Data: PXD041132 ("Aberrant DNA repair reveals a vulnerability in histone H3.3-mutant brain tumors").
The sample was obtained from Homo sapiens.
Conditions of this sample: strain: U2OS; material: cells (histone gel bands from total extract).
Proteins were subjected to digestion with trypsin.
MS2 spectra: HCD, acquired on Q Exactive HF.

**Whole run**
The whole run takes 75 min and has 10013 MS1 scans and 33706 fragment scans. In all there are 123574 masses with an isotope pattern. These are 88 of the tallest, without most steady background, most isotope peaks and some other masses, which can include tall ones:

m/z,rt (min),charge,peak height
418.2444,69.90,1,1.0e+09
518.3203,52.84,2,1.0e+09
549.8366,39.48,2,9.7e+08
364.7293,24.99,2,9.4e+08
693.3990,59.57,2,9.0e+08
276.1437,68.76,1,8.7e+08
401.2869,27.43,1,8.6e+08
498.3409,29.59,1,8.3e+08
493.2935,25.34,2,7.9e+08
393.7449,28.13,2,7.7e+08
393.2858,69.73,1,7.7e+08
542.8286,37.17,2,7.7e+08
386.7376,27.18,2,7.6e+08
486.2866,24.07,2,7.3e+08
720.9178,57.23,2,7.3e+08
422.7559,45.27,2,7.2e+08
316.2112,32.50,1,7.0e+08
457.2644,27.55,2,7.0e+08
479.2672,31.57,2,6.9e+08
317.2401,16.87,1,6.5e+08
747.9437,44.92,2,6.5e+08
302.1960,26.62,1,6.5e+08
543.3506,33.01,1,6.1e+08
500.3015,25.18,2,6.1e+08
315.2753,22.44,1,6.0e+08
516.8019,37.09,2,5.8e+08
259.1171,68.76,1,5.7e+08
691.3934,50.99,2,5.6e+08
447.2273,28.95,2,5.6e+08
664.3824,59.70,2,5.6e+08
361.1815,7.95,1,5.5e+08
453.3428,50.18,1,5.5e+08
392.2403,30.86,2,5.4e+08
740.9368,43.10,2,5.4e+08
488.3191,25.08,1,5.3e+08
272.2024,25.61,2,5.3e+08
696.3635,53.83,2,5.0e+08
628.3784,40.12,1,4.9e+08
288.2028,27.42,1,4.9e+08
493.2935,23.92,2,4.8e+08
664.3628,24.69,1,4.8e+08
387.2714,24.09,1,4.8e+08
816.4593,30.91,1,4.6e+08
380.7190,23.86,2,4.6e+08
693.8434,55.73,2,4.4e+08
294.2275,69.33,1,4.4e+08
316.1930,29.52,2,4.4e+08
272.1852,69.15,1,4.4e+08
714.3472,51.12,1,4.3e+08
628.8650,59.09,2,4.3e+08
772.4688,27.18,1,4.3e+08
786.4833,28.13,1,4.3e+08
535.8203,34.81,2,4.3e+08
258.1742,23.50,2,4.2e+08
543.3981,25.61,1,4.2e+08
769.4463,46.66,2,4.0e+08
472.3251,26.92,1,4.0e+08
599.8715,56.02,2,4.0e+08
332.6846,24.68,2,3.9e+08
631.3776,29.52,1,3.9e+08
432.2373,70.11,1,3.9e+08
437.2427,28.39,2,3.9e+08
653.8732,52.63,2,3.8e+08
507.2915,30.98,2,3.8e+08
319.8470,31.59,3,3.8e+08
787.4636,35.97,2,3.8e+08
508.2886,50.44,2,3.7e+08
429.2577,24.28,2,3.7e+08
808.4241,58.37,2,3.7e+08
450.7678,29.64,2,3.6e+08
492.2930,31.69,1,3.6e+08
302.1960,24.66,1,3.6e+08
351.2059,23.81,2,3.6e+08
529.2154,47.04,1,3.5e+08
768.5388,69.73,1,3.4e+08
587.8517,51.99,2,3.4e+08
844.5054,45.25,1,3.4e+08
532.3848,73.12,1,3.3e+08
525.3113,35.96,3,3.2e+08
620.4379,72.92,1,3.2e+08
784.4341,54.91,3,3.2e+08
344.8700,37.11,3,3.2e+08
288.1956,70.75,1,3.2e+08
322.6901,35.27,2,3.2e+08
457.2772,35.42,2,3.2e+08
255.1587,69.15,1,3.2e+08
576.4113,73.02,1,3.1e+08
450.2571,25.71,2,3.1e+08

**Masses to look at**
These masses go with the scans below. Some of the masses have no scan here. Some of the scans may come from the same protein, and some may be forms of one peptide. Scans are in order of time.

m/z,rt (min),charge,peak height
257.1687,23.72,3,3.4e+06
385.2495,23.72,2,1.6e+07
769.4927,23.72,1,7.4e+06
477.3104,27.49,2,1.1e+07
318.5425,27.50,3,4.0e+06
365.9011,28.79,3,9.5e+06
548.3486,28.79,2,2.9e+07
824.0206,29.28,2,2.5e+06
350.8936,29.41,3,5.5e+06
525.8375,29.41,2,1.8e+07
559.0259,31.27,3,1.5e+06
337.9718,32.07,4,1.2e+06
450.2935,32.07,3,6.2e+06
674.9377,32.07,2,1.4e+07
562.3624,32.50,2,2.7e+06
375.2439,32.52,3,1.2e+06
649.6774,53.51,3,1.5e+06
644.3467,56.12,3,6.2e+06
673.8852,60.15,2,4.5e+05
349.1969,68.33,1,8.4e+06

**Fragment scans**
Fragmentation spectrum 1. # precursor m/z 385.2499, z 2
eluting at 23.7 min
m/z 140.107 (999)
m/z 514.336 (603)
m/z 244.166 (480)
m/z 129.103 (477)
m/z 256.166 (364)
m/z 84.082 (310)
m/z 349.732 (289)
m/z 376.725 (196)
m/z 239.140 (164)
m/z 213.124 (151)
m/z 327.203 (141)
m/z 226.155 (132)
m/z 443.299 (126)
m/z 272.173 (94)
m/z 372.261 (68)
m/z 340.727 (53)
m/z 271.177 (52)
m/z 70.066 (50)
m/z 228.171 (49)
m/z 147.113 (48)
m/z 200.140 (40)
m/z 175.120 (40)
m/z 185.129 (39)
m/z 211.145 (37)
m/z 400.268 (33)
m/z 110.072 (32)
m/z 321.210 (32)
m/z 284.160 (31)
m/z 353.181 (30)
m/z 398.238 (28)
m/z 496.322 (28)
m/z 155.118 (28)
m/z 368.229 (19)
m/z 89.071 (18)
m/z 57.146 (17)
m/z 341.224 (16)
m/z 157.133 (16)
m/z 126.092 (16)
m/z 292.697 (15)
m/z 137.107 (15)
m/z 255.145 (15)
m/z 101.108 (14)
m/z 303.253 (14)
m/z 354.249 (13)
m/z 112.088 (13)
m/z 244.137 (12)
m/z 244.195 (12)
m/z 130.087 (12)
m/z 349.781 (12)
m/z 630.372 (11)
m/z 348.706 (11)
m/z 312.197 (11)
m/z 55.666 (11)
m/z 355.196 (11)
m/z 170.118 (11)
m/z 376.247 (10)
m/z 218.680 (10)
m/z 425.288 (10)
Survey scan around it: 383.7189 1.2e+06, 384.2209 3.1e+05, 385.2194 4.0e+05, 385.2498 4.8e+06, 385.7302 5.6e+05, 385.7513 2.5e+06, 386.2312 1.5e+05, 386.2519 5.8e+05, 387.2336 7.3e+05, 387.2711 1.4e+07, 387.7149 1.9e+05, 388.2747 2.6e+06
Labelled peaks:
y1 +K	147.113
y2 +P	244.166
y3 +K	372.261
y4 +A	443.299
y5 +A	514.336
y6++ +K[Propionyl]	349.732
b2 +AK[Propionyl]	256.166
b3 +A	327.203
b4 +A	398.238
b6++ +KP	312.197
y1-H2O	129.103
y1-NH3	130.087
y2-H2O	226.155
y3-H2O	354.249
y4-H2O	425.288
b2-NH3	239.140
a2	228.171
precursor-H2O++	376.247
internal-AK	200.140
internal-AAK	271.177
internal-AAKP	368.229
P immonium	70.066
K-NH3 immonium	84.082
K immonium	101.108
First choice: AK[Propionyl]AAKPK (probable)

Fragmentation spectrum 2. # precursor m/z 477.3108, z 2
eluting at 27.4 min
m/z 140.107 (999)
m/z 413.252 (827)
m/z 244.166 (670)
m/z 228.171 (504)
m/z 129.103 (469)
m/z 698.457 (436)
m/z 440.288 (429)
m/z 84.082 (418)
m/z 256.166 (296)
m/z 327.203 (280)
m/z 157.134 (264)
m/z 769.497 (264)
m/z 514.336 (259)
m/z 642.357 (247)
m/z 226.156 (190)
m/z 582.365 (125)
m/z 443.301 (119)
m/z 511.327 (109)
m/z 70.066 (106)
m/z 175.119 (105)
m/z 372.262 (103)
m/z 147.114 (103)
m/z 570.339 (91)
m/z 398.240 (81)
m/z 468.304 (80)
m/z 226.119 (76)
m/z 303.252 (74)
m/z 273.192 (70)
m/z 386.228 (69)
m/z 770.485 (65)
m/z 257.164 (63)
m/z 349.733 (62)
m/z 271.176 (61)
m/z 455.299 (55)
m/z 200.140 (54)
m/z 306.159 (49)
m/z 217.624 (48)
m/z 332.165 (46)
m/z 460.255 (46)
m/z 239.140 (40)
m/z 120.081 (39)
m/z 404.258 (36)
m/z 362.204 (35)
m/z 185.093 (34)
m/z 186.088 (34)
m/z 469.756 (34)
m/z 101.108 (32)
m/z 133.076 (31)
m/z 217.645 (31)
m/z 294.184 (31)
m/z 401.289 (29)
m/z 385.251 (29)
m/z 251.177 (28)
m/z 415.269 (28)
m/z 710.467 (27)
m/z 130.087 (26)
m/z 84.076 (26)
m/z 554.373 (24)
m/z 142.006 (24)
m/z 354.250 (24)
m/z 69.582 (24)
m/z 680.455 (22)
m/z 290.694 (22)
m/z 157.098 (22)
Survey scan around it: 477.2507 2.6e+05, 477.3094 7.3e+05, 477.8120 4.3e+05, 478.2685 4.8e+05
Against scan 1, the neutral mass is about 184.12 Da heavier. The peaks in common include scan 1's y1, y2, y3, y4, y5 and y6++. Shifted by that mass, divided by the ion's charge: that scan's b2 to 440.288 (b3 here), b3 to 511.327 (b4 here), b4 to 582.365 (b5 here), b6++ to 404.258 (b7++ here).
Labelled peaks:
y1 +K	147.114
y2 +P	244.166
y3 +K	372.262
y4 +A	443.301
y5 +A	514.336
y6 +K[Propionyl]	698.457
y6++	349.733
y7 +A	769.497
y7++	385.251
b2 +K[Propionyl]A	256.166
b3 +K[Propionyl]	440.288
b4 +A	511.327
b5 +A	582.365
b6 +K	710.467
b7++ +P	404.258
y1-H2O	129.103
y1-NH3	130.087
y2-H2O	226.156
y3-H2O	354.250
b2-NH3	239.140
a1	157.134
a2	228.171
precursor-H2O++	468.304
internal-AK	200.140
internal-AAK	271.176
internal-AK[Propionyl]A	327.203
internal-AK[Propionyl]AA	398.240
internal-K[Propionyl]AAK	455.299
P immonium	70.066
K-NH3 immonium	84.082
K immonium	101.108
First choice: K[Propionyl]AK[Propionyl]AAKPK (probable) or [Propionyl]-KAK[Propionyl]AAKPK (outside chance)
The site of the modification is ambiguous.

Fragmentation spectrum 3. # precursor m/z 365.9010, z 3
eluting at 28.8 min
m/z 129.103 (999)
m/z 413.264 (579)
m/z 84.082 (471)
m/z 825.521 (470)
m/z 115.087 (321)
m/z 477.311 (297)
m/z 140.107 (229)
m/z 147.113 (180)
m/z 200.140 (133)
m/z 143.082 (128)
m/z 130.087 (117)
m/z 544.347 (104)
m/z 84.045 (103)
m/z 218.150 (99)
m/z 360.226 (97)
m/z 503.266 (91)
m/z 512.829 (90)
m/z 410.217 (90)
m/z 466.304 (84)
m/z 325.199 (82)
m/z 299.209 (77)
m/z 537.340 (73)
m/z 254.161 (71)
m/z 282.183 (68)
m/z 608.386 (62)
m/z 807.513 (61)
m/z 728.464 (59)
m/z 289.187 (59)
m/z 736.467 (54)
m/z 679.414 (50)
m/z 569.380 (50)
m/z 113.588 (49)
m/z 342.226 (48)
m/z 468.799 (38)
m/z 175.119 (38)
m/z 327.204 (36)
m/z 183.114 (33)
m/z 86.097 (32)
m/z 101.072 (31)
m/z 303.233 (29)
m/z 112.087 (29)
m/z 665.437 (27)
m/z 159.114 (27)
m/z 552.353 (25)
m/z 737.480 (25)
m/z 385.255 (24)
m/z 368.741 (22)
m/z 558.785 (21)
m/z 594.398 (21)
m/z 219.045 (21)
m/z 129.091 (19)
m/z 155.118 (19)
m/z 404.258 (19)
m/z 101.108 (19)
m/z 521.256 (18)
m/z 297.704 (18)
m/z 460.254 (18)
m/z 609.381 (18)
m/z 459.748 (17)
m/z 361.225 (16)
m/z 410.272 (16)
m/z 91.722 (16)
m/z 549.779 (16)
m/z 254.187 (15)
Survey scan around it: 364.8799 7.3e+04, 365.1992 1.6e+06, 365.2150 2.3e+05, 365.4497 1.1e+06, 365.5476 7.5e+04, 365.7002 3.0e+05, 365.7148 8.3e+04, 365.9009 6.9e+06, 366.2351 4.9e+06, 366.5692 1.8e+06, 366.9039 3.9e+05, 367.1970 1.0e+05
Labelled peaks:
y1 +K	147.113
y2 +A	218.150
y3 +A	289.187
y4 +A	360.226
y5 +K[Propionyl]	544.347
y6 +K[Propionyl]	728.464
y7 +P	825.521
y7++	413.264
y8++ +K	477.311
y9++ +A	512.829
y9+++	342.226
b2 +AA	143.082
b5 +KPK[Propionyl]	552.353
b6 +K[Propionyl]	736.467
b6++	368.741
b7 +A	807.513
b7++	404.258
y1-H2O	129.103
y1-NH3	130.087
y2-H2O	200.140
y8-NH3++	468.799
a2	115.087
internal-PK[Propionyl]-CO	254.187
internal-PK[Propionyl]	282.183
internal-K[Propionyl]AA	327.204
internal-PK[Propionyl]K[Propionyl]	466.304
internal-PK[Propionyl]K[Propionyl]A	537.340
internal-KPK[Propionyl]K[Propionyl]	594.398
internal-PK[Propionyl]K[Propionyl]AAA	679.414
K-NH3 immonium	84.082
K immonium	101.108
First choice: AAKPK[Propionyl]K[Propionyl]AAAK (probable)

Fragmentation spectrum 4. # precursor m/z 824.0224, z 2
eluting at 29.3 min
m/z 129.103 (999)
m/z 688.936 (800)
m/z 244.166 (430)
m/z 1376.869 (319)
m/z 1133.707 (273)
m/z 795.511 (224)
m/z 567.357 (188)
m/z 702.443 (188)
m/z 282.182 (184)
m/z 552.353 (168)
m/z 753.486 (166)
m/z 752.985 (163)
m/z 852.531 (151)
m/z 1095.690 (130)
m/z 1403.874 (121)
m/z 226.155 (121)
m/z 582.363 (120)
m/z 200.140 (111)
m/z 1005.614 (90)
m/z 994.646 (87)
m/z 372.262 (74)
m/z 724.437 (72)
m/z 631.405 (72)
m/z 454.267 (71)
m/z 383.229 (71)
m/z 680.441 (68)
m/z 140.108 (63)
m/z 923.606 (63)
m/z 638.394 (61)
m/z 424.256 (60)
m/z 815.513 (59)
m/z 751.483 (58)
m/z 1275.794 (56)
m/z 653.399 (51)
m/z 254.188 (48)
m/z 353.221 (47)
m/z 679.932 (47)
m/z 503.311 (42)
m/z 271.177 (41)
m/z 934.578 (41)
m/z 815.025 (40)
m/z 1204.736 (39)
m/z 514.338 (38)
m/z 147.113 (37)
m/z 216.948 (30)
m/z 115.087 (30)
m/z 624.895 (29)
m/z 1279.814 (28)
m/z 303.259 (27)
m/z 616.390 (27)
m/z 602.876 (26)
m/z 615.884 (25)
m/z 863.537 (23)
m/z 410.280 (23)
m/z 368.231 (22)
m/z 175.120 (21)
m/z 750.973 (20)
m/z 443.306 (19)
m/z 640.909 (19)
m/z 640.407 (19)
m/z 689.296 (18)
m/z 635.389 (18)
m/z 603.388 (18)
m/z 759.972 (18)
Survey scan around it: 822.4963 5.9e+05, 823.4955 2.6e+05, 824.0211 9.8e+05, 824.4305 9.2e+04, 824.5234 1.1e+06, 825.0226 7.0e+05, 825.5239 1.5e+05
Labelled peaks: nothing assigned
First choice: not identified

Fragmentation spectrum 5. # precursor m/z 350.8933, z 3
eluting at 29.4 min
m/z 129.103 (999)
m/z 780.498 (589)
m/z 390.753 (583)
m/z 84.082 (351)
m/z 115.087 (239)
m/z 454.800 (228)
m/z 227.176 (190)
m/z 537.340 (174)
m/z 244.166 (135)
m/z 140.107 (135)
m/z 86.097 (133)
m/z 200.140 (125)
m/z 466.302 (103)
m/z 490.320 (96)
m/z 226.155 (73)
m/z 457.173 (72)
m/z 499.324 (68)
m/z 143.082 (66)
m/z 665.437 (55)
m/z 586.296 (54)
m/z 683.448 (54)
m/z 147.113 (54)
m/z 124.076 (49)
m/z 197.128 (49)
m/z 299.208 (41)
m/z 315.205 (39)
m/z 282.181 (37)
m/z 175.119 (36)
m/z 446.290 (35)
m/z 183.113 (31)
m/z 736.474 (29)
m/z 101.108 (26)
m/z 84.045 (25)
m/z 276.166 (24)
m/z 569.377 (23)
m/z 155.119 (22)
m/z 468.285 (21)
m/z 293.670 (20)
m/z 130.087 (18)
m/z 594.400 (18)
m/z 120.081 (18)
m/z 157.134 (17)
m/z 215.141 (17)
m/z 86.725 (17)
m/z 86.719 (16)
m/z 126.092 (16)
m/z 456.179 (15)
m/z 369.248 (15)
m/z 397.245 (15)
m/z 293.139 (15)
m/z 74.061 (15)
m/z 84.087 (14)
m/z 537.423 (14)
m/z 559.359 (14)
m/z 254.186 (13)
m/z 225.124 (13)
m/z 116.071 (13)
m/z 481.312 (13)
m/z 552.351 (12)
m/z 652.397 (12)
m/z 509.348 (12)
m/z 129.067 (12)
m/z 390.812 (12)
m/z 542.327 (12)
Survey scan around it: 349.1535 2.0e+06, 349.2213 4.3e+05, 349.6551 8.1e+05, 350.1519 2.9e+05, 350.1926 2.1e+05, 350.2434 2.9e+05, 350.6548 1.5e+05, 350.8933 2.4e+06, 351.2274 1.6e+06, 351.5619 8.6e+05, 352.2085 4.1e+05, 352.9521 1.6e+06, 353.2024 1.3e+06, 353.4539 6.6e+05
Labelled peaks:
y1 +K	147.113
y1++	74.061
y2 +P	244.166
y3 +A	315.205
y4 +K[Propionyl]	499.324
y5 +K[Propionyl]	683.448
y6 +P	780.498
y6++	390.753
y7++ +K	454.800
y8++ +A	490.320
b2 +AA	143.082
b5 +KPK[Propionyl]	552.351
b6 +K[Propionyl]	736.474
y1-H2O	129.103
y1-NH3	130.087
y2-H2O	226.155
y4-H2O	481.312
y7-NH3++	446.290
a2	115.087
internal-AK	200.140
internal-PK[Propionyl]-CO	254.186
internal-PK[Propionyl]	282.181
internal-K[Propionyl]K[Propionyl]	369.248
internal-PK[Propionyl]K[Propionyl]	466.302
internal-PK[Propionyl]K[Propionyl]A	537.340
internal-KPK[Propionyl]K[Propionyl]	594.400
K-NH3 immonium	84.082
K immonium	101.108
First choice: AAKPK[Propionyl]K[Propionyl]APK (probable)

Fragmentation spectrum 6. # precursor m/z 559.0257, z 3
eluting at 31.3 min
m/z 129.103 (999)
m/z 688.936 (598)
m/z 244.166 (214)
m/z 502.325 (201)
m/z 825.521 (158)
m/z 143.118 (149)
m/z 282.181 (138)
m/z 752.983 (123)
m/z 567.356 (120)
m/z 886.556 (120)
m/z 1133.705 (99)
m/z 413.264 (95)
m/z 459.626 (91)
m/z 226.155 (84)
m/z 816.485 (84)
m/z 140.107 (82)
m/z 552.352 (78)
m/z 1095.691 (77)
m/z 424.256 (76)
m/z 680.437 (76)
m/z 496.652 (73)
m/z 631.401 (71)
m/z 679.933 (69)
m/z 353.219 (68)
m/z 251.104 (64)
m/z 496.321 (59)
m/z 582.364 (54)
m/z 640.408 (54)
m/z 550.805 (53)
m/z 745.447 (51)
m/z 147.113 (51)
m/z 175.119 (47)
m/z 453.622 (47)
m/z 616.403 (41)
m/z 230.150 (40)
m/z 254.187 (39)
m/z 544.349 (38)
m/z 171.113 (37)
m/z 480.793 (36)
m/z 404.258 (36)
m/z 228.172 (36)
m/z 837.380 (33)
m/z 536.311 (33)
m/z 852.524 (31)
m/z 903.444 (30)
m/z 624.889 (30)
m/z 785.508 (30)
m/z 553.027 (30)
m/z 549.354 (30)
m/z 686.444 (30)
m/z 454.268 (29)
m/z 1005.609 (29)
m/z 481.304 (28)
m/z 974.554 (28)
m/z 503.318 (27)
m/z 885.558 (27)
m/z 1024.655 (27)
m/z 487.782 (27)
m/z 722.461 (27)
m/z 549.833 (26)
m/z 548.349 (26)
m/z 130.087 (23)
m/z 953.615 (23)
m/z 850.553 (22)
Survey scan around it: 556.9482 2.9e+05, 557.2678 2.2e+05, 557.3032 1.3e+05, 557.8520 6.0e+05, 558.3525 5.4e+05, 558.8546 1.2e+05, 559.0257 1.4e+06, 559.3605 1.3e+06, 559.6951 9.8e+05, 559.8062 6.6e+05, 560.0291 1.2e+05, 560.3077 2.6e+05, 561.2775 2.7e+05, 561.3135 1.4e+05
Labelled peaks:
y1 +K	147.113
y2 +P	244.166
y5 +TAK	544.349
y7 +PK[Propionyl]	825.521
y7++	413.264
y8 +K	953.615
y9 +A	1024.655
y10 +A	1095.691
y10++	548.349
y11++ +K[Propionyl]	640.408
y12++ +P	688.936
y12+++	459.626
y13++ +K	752.983
y13+++	502.325
b2 +AV	171.113
b7	722.461
b8 +K	850.553
y1-H2O	129.103
y1-NH3	130.087
y2-H2O	226.155
y7-H2O++	404.258
y11-H2O++	631.401
y12-H2O++	679.933
b3-NH3	282.181
b7-NH3++	353.219
a2	143.118
precursor-H2O+++	553.027
internal-VK	228.172
internal-PK[Propionyl]AA	424.256
internal-PK[Propionyl]TA	454.268
internal-PK[Propionyl]AAK	552.352
internal-PK[Propionyl]TAK	582.364
y12-H2O++ M+1	680.437
First choice: AVKPK[Propionyl]AAKPK[Propionyl]TAKPK (favoured) or AVKPK[Propionyl]AAKPKTAK[Propionyl]PK (outside chance)
The site of the modification is ambiguous.

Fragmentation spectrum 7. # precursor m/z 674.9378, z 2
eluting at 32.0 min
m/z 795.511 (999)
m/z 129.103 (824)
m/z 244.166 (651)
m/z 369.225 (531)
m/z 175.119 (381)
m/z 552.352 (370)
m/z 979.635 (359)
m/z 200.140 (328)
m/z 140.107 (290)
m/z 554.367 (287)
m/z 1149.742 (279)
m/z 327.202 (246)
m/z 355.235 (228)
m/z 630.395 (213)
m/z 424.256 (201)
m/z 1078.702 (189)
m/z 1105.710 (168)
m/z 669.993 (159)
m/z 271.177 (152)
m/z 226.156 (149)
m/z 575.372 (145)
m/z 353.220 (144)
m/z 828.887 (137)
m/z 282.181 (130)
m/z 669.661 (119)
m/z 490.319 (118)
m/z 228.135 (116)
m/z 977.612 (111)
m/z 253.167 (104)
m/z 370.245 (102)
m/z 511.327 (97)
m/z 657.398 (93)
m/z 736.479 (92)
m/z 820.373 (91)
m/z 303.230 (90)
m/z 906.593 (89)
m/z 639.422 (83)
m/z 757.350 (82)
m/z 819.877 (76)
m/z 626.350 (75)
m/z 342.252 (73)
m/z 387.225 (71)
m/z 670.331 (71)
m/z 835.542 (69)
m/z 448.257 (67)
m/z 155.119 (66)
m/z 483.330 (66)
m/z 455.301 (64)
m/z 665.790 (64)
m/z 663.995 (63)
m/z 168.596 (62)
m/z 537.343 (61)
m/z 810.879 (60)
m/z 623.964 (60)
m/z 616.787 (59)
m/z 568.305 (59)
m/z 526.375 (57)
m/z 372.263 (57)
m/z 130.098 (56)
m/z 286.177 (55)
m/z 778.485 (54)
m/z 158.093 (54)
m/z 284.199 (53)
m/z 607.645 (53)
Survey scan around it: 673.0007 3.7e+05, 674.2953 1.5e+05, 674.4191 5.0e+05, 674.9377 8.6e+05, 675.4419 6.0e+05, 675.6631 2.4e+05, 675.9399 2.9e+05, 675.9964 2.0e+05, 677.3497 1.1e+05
Labelled peaks:
y2 +PK	244.166
y3 +K	372.263
y7	795.511
y8 +K[Propionyl]	979.635
y8++	490.319
y9 +V	1078.702
y10 +A	1149.742
y10++	575.372
y11++ +K	639.422
b2 +AK	200.140
b3 +A	271.177
b4 +V	370.245
b5 +K[Propionyl]	554.367
b7 +PK[Propionyl]	835.542
b9 +AA	977.612
b10 +K	1105.710
y1-H2O	129.103
y2-H2O	226.156
y3-NH3	355.235
y7-NH3	778.485
b3-H2O	253.167
b4-NH3	353.220
b5-NH3	537.343
a4	342.252
a5	526.375
internal-K[Propionyl]P	282.181
internal-VK[Propionyl]	284.199
internal-K[Propionyl]AA	327.202
internal-PK[Propionyl]AA	424.256
internal-K[Propionyl]AAK	455.301
internal-KAVK[Propionyl]	483.330
internal-PK[Propionyl]AAK	552.352
First choice: AKAVK[Propionyl]PK[Propionyl]AAKPK (probable)

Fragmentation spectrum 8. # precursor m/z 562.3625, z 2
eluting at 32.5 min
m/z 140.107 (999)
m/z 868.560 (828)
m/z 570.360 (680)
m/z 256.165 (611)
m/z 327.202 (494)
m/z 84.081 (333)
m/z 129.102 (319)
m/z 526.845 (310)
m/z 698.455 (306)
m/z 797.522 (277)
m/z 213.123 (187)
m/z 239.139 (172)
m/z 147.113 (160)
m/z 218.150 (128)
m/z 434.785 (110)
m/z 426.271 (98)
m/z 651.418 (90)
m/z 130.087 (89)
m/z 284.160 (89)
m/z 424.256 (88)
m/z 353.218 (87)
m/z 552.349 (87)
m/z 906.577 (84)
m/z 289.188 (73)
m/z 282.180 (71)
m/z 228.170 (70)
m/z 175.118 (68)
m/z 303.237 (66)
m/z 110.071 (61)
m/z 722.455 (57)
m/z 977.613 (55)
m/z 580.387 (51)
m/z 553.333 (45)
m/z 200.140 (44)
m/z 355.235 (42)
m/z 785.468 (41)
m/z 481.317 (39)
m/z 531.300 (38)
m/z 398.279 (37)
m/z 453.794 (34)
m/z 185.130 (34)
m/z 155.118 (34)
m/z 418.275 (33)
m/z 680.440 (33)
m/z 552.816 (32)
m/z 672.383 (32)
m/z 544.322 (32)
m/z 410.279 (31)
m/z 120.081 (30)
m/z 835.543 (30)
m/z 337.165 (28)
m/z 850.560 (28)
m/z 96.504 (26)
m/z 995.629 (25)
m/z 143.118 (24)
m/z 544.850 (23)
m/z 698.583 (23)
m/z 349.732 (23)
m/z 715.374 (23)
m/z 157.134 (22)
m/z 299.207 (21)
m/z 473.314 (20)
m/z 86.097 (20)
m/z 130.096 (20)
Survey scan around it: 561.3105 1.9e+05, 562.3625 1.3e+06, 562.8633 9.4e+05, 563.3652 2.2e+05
Compared with scan 7, this peptide measures about 225.15 Da lighter. Recurring here: scan 7's b7 and b9. Moved by the same mass, divided by the ion's charge: scan 7's y3 to 147.113 (y1 here), y7 to 570.360 (y5 here), y11++ to 526.845 (y9++ here).
Labelled peaks:
y1 +K	147.113
y2 +A	218.150
y3 +A	289.188
y5 +PK[Propionyl]	570.360
y6 +K	698.455
y6++	349.732
y7 +V	797.522
y8 +A	868.560
y8++	434.785
y9++ +K[Propionyl]	526.845
b2 +AK[Propionyl]	256.165
b3 +A	327.202
b4 +V	426.271
b6 +KP	651.418
b7 +K[Propionyl]	835.543
b7++	418.275
b8 +A	906.577
b8++	453.794
b9 +A	977.613
y1-H2O	129.102
y1-NH3	130.087
y2-H2O	200.140
y5-NH3	553.333
b2-NH3	239.139
a2	228.170
a3	299.207
a4	398.279
internal-PK[Propionyl]	282.180
internal-PK[Propionyl]A	353.218
internal-K[Propionyl]AV	355.235
internal-KPK[Propionyl]	410.279
internal-PK[Propionyl]AA	424.256
K-NH3 immonium	84.081
First choice: AK[Propionyl]AVKPK[Propionyl]AAK (probable)

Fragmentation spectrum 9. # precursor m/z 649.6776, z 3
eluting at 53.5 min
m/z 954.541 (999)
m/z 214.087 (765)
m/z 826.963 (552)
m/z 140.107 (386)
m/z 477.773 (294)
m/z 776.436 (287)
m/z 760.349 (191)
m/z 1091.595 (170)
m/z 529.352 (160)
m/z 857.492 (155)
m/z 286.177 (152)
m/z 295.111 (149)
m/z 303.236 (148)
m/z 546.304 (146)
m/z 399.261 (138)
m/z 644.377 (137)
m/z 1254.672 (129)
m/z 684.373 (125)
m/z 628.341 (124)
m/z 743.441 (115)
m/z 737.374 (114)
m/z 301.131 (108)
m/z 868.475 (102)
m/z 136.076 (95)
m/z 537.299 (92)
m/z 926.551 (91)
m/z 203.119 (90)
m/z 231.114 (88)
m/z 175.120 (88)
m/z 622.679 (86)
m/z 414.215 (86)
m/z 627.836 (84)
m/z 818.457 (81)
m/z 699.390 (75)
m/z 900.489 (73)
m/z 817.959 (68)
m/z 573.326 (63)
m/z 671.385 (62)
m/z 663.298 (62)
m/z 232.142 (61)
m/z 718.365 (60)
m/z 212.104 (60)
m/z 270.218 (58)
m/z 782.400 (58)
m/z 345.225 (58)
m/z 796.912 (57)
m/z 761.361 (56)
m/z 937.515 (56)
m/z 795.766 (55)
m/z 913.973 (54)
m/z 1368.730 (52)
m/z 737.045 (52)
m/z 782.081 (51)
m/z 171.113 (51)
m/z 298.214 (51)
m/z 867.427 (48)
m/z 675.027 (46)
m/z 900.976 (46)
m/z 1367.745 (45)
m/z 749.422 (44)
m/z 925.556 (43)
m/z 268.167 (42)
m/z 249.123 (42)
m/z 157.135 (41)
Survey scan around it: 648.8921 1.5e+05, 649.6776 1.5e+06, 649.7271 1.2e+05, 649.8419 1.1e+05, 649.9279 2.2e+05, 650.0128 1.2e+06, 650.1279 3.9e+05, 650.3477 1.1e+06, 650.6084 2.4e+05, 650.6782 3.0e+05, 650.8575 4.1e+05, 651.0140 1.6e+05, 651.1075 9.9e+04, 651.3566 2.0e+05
Labelled peaks:
y1 +R	175.120
y2 +G	232.142
y3 +L	345.225
y4 +K[Propionyl]	529.352
y5 +D	644.377
y6 +V	743.441
y7 +N	857.492
y8 +P	954.541
y8++	477.773
y9 +H	1091.595
y9++	546.304
y10 +Y	1254.672
y10++	627.836
y11 +I	1367.745
y11++	684.373
y12++ +K[Propionyl]	776.436
y13++ +T	826.963
y14++ +M[Oxidation]	900.489
b2 +FM[Oxidation]	295.111
y8-NH3	937.515
y9-H2O++	537.299
y13-H2O++	817.959
y13-NH3++	818.457
b2-CH4SO	231.114
internal-LG	171.113
internal-PN	212.104
internal-TK[Propionyl]-H2O	268.167
internal-K[Propionyl]I-CO	270.218
internal-TK[Propionyl]	286.177
internal-K[Propionyl]I	298.214
internal-YH	301.131
internal-TK[Propionyl]I	399.261
internal-IYH	414.215
Y immonium	136.076
y10++ M+1	628.341
First choice: FM[Oxidation]TK[Propionyl]IYHPNVDK[Propionyl]LGR (probable)

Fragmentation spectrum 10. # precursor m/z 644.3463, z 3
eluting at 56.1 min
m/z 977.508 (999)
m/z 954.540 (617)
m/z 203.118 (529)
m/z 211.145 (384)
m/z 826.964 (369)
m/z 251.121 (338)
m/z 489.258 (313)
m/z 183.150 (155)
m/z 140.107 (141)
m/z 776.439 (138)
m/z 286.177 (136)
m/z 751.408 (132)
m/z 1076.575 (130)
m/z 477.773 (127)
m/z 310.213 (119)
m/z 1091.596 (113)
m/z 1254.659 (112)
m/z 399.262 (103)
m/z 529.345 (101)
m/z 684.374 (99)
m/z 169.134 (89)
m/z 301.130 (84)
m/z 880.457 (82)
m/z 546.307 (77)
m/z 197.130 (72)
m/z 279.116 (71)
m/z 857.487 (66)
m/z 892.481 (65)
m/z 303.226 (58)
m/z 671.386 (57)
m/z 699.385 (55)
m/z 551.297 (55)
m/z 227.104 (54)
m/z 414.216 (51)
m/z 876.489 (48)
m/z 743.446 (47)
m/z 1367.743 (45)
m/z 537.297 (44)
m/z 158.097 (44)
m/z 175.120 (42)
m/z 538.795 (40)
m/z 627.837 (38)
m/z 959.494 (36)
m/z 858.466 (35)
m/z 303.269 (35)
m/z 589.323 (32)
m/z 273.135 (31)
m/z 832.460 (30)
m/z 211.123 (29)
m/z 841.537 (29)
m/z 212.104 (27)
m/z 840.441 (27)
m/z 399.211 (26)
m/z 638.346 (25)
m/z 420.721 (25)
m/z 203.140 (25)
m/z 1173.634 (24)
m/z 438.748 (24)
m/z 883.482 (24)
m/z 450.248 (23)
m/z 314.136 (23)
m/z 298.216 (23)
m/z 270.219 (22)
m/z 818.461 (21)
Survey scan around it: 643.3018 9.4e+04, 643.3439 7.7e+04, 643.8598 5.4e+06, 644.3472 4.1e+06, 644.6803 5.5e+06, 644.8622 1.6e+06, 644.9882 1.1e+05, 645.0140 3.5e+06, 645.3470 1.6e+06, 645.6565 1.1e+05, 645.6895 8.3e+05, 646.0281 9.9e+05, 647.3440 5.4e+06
Relative to scan 9, this peptide measures about 15.99 Da lighter. Shared peaks include that scan's y9, y9++, y10, y10++, y11, y11++, y12++ and y13++. Shifted by that mass, divided by the ion's charge: that scan's b2 to 279.116, y14++ to 892.481.
Labelled peaks:
y1 +R	175.120
y4 +K[Propionyl]LG	529.345
y6 +VD	743.446
y7 +N	857.487
y8 +P	954.540
y8++	477.773
y9 +H	1091.596
y9++	546.307
y10 +Y	1254.659
y10++	627.837
y11 +I	1367.743
y11++	684.374
y12++ +K[Propionyl]	776.439
y13++ +T	826.964
y14++ +M	892.481
b2 +FM	279.116
b6	840.441
b6++	420.721
b7 +H	977.508
b7++	489.258
y9-H2O++	537.297
y13-NH3++	818.461
y14-H2O++	883.482
b7-H2O	959.494
a2	251.121
precursor-H2O+++	638.346
internal-PN	212.104
internal-YH-CO	273.135
internal-TK[Propionyl]	286.177
internal-YH	301.130
internal-TK[Propionyl]I	399.262
internal-IYH	414.216
First choice: FMTK[Propionyl]IYHPNVDK[Propionyl]LGR (probable)

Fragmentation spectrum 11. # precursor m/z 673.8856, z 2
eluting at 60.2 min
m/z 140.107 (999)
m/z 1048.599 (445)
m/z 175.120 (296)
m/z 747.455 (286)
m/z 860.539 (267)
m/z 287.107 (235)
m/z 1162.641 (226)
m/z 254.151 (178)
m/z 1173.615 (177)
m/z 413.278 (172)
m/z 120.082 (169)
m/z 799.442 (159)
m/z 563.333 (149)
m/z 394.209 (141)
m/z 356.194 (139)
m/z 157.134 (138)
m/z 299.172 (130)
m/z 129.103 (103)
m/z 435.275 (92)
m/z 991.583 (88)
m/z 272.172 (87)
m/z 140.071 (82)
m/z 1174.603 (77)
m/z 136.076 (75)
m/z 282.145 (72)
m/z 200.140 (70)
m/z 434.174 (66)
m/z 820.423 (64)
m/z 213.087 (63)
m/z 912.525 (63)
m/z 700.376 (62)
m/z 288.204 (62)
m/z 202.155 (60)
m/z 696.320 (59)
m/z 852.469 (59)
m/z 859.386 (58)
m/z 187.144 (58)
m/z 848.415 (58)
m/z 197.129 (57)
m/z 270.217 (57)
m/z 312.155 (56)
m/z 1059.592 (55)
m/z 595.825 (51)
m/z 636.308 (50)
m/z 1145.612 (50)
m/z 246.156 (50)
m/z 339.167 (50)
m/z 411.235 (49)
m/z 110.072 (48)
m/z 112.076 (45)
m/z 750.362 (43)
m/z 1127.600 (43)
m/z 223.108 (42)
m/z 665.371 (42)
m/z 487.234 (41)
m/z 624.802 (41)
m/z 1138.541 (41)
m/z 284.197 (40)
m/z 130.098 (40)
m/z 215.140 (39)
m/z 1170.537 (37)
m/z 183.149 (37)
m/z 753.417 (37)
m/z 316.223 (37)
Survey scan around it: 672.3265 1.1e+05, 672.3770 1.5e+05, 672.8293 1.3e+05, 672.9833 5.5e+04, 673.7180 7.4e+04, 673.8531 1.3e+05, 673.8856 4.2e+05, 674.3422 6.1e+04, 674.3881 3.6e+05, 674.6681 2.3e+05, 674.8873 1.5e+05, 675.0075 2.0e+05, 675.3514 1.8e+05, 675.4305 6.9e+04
Labelled peaks:
y1 +R	175.120
y2 +L	288.204
y3 +F	435.275
y4 +Q	563.333
y5 +K[Propionyl]	747.455
y6 +I	860.539
y7 +M	991.583
y8 +G	1048.599
y9 +N	1162.641
b2 +K[Propionyl]N	299.172
b3 +G	356.194
b4 +M	487.234
y9-NH3	1145.612
b2-NH3	282.145
b3-NH3	339.167
a1	157.134
precursor-NH3++	665.371
F immonium	120.082
First choice: K[Propionyl]NGMIK[Propionyl]QFLR (probable)

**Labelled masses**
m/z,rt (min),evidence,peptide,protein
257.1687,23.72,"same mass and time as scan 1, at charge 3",AK[Propionyl]AAKPK,H1-4
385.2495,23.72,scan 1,AK[Propionyl]AAKPK,H1-4
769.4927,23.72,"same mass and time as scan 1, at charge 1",AK[Propionyl]AAKPK,H1-4
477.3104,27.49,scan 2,K[Propionyl]AK[Propionyl]AAKPK (site uncertain),H1-4
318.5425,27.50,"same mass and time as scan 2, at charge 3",K[Propionyl]AK[Propionyl]AAKPK (site uncertain),H1-4
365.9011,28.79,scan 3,AAKPK[Propionyl]K[Propionyl]AAAK,H1-4
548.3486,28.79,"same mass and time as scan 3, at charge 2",AAKPK[Propionyl]K[Propionyl]AAAK,H1-4
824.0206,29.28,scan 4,unknown,-
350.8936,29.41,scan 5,AAKPK[Propionyl]K[Propionyl]APK,H1-4
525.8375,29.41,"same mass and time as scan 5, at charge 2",AAKPK[Propionyl]K[Propionyl]APK,H1-4
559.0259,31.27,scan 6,AVKPK[Propionyl]AAKPK[Propionyl]TAKPK (site uncertain),H1-4
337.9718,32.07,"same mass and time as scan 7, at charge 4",AKAVK[Propionyl]PK[Propionyl]AAKPK,H1-4 (or a close relative)
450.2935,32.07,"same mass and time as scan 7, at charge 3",AKAVK[Propionyl]PK[Propionyl]AAKPK,H1-4 (or a close relative)
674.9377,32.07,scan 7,AKAVK[Propionyl]PK[Propionyl]AAKPK,H1-4 (or a close relative)
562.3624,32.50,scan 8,AK[Propionyl]AVKPK[Propionyl]AAK,H1-4 (or a close relative)
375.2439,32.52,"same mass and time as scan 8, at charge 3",AK[Propionyl]AVKPK[Propionyl]AAK,H1-4 (or a close relative)
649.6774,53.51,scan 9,FM[Oxidation]TK[Propionyl]IYHPNVDK[Propionyl]LGR,UBE2N
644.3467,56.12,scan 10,FMTK[Propionyl]IYHPNVDK[Propionyl]LGR,UBE2N
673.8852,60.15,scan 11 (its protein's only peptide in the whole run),K[Propionyl]NGMIK[Propionyl]QFLR,NUBP1 (rests on one peptide)
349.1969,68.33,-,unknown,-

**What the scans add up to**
- Scans 1, 2, 3, 5, 6, 7 and 8: 7 peptides of Histone H1.4 (H1-4, P10412). These scans cover residues 175-186 and 191-217 of its 219 residues. 2 of the peptides could also come from a close relative.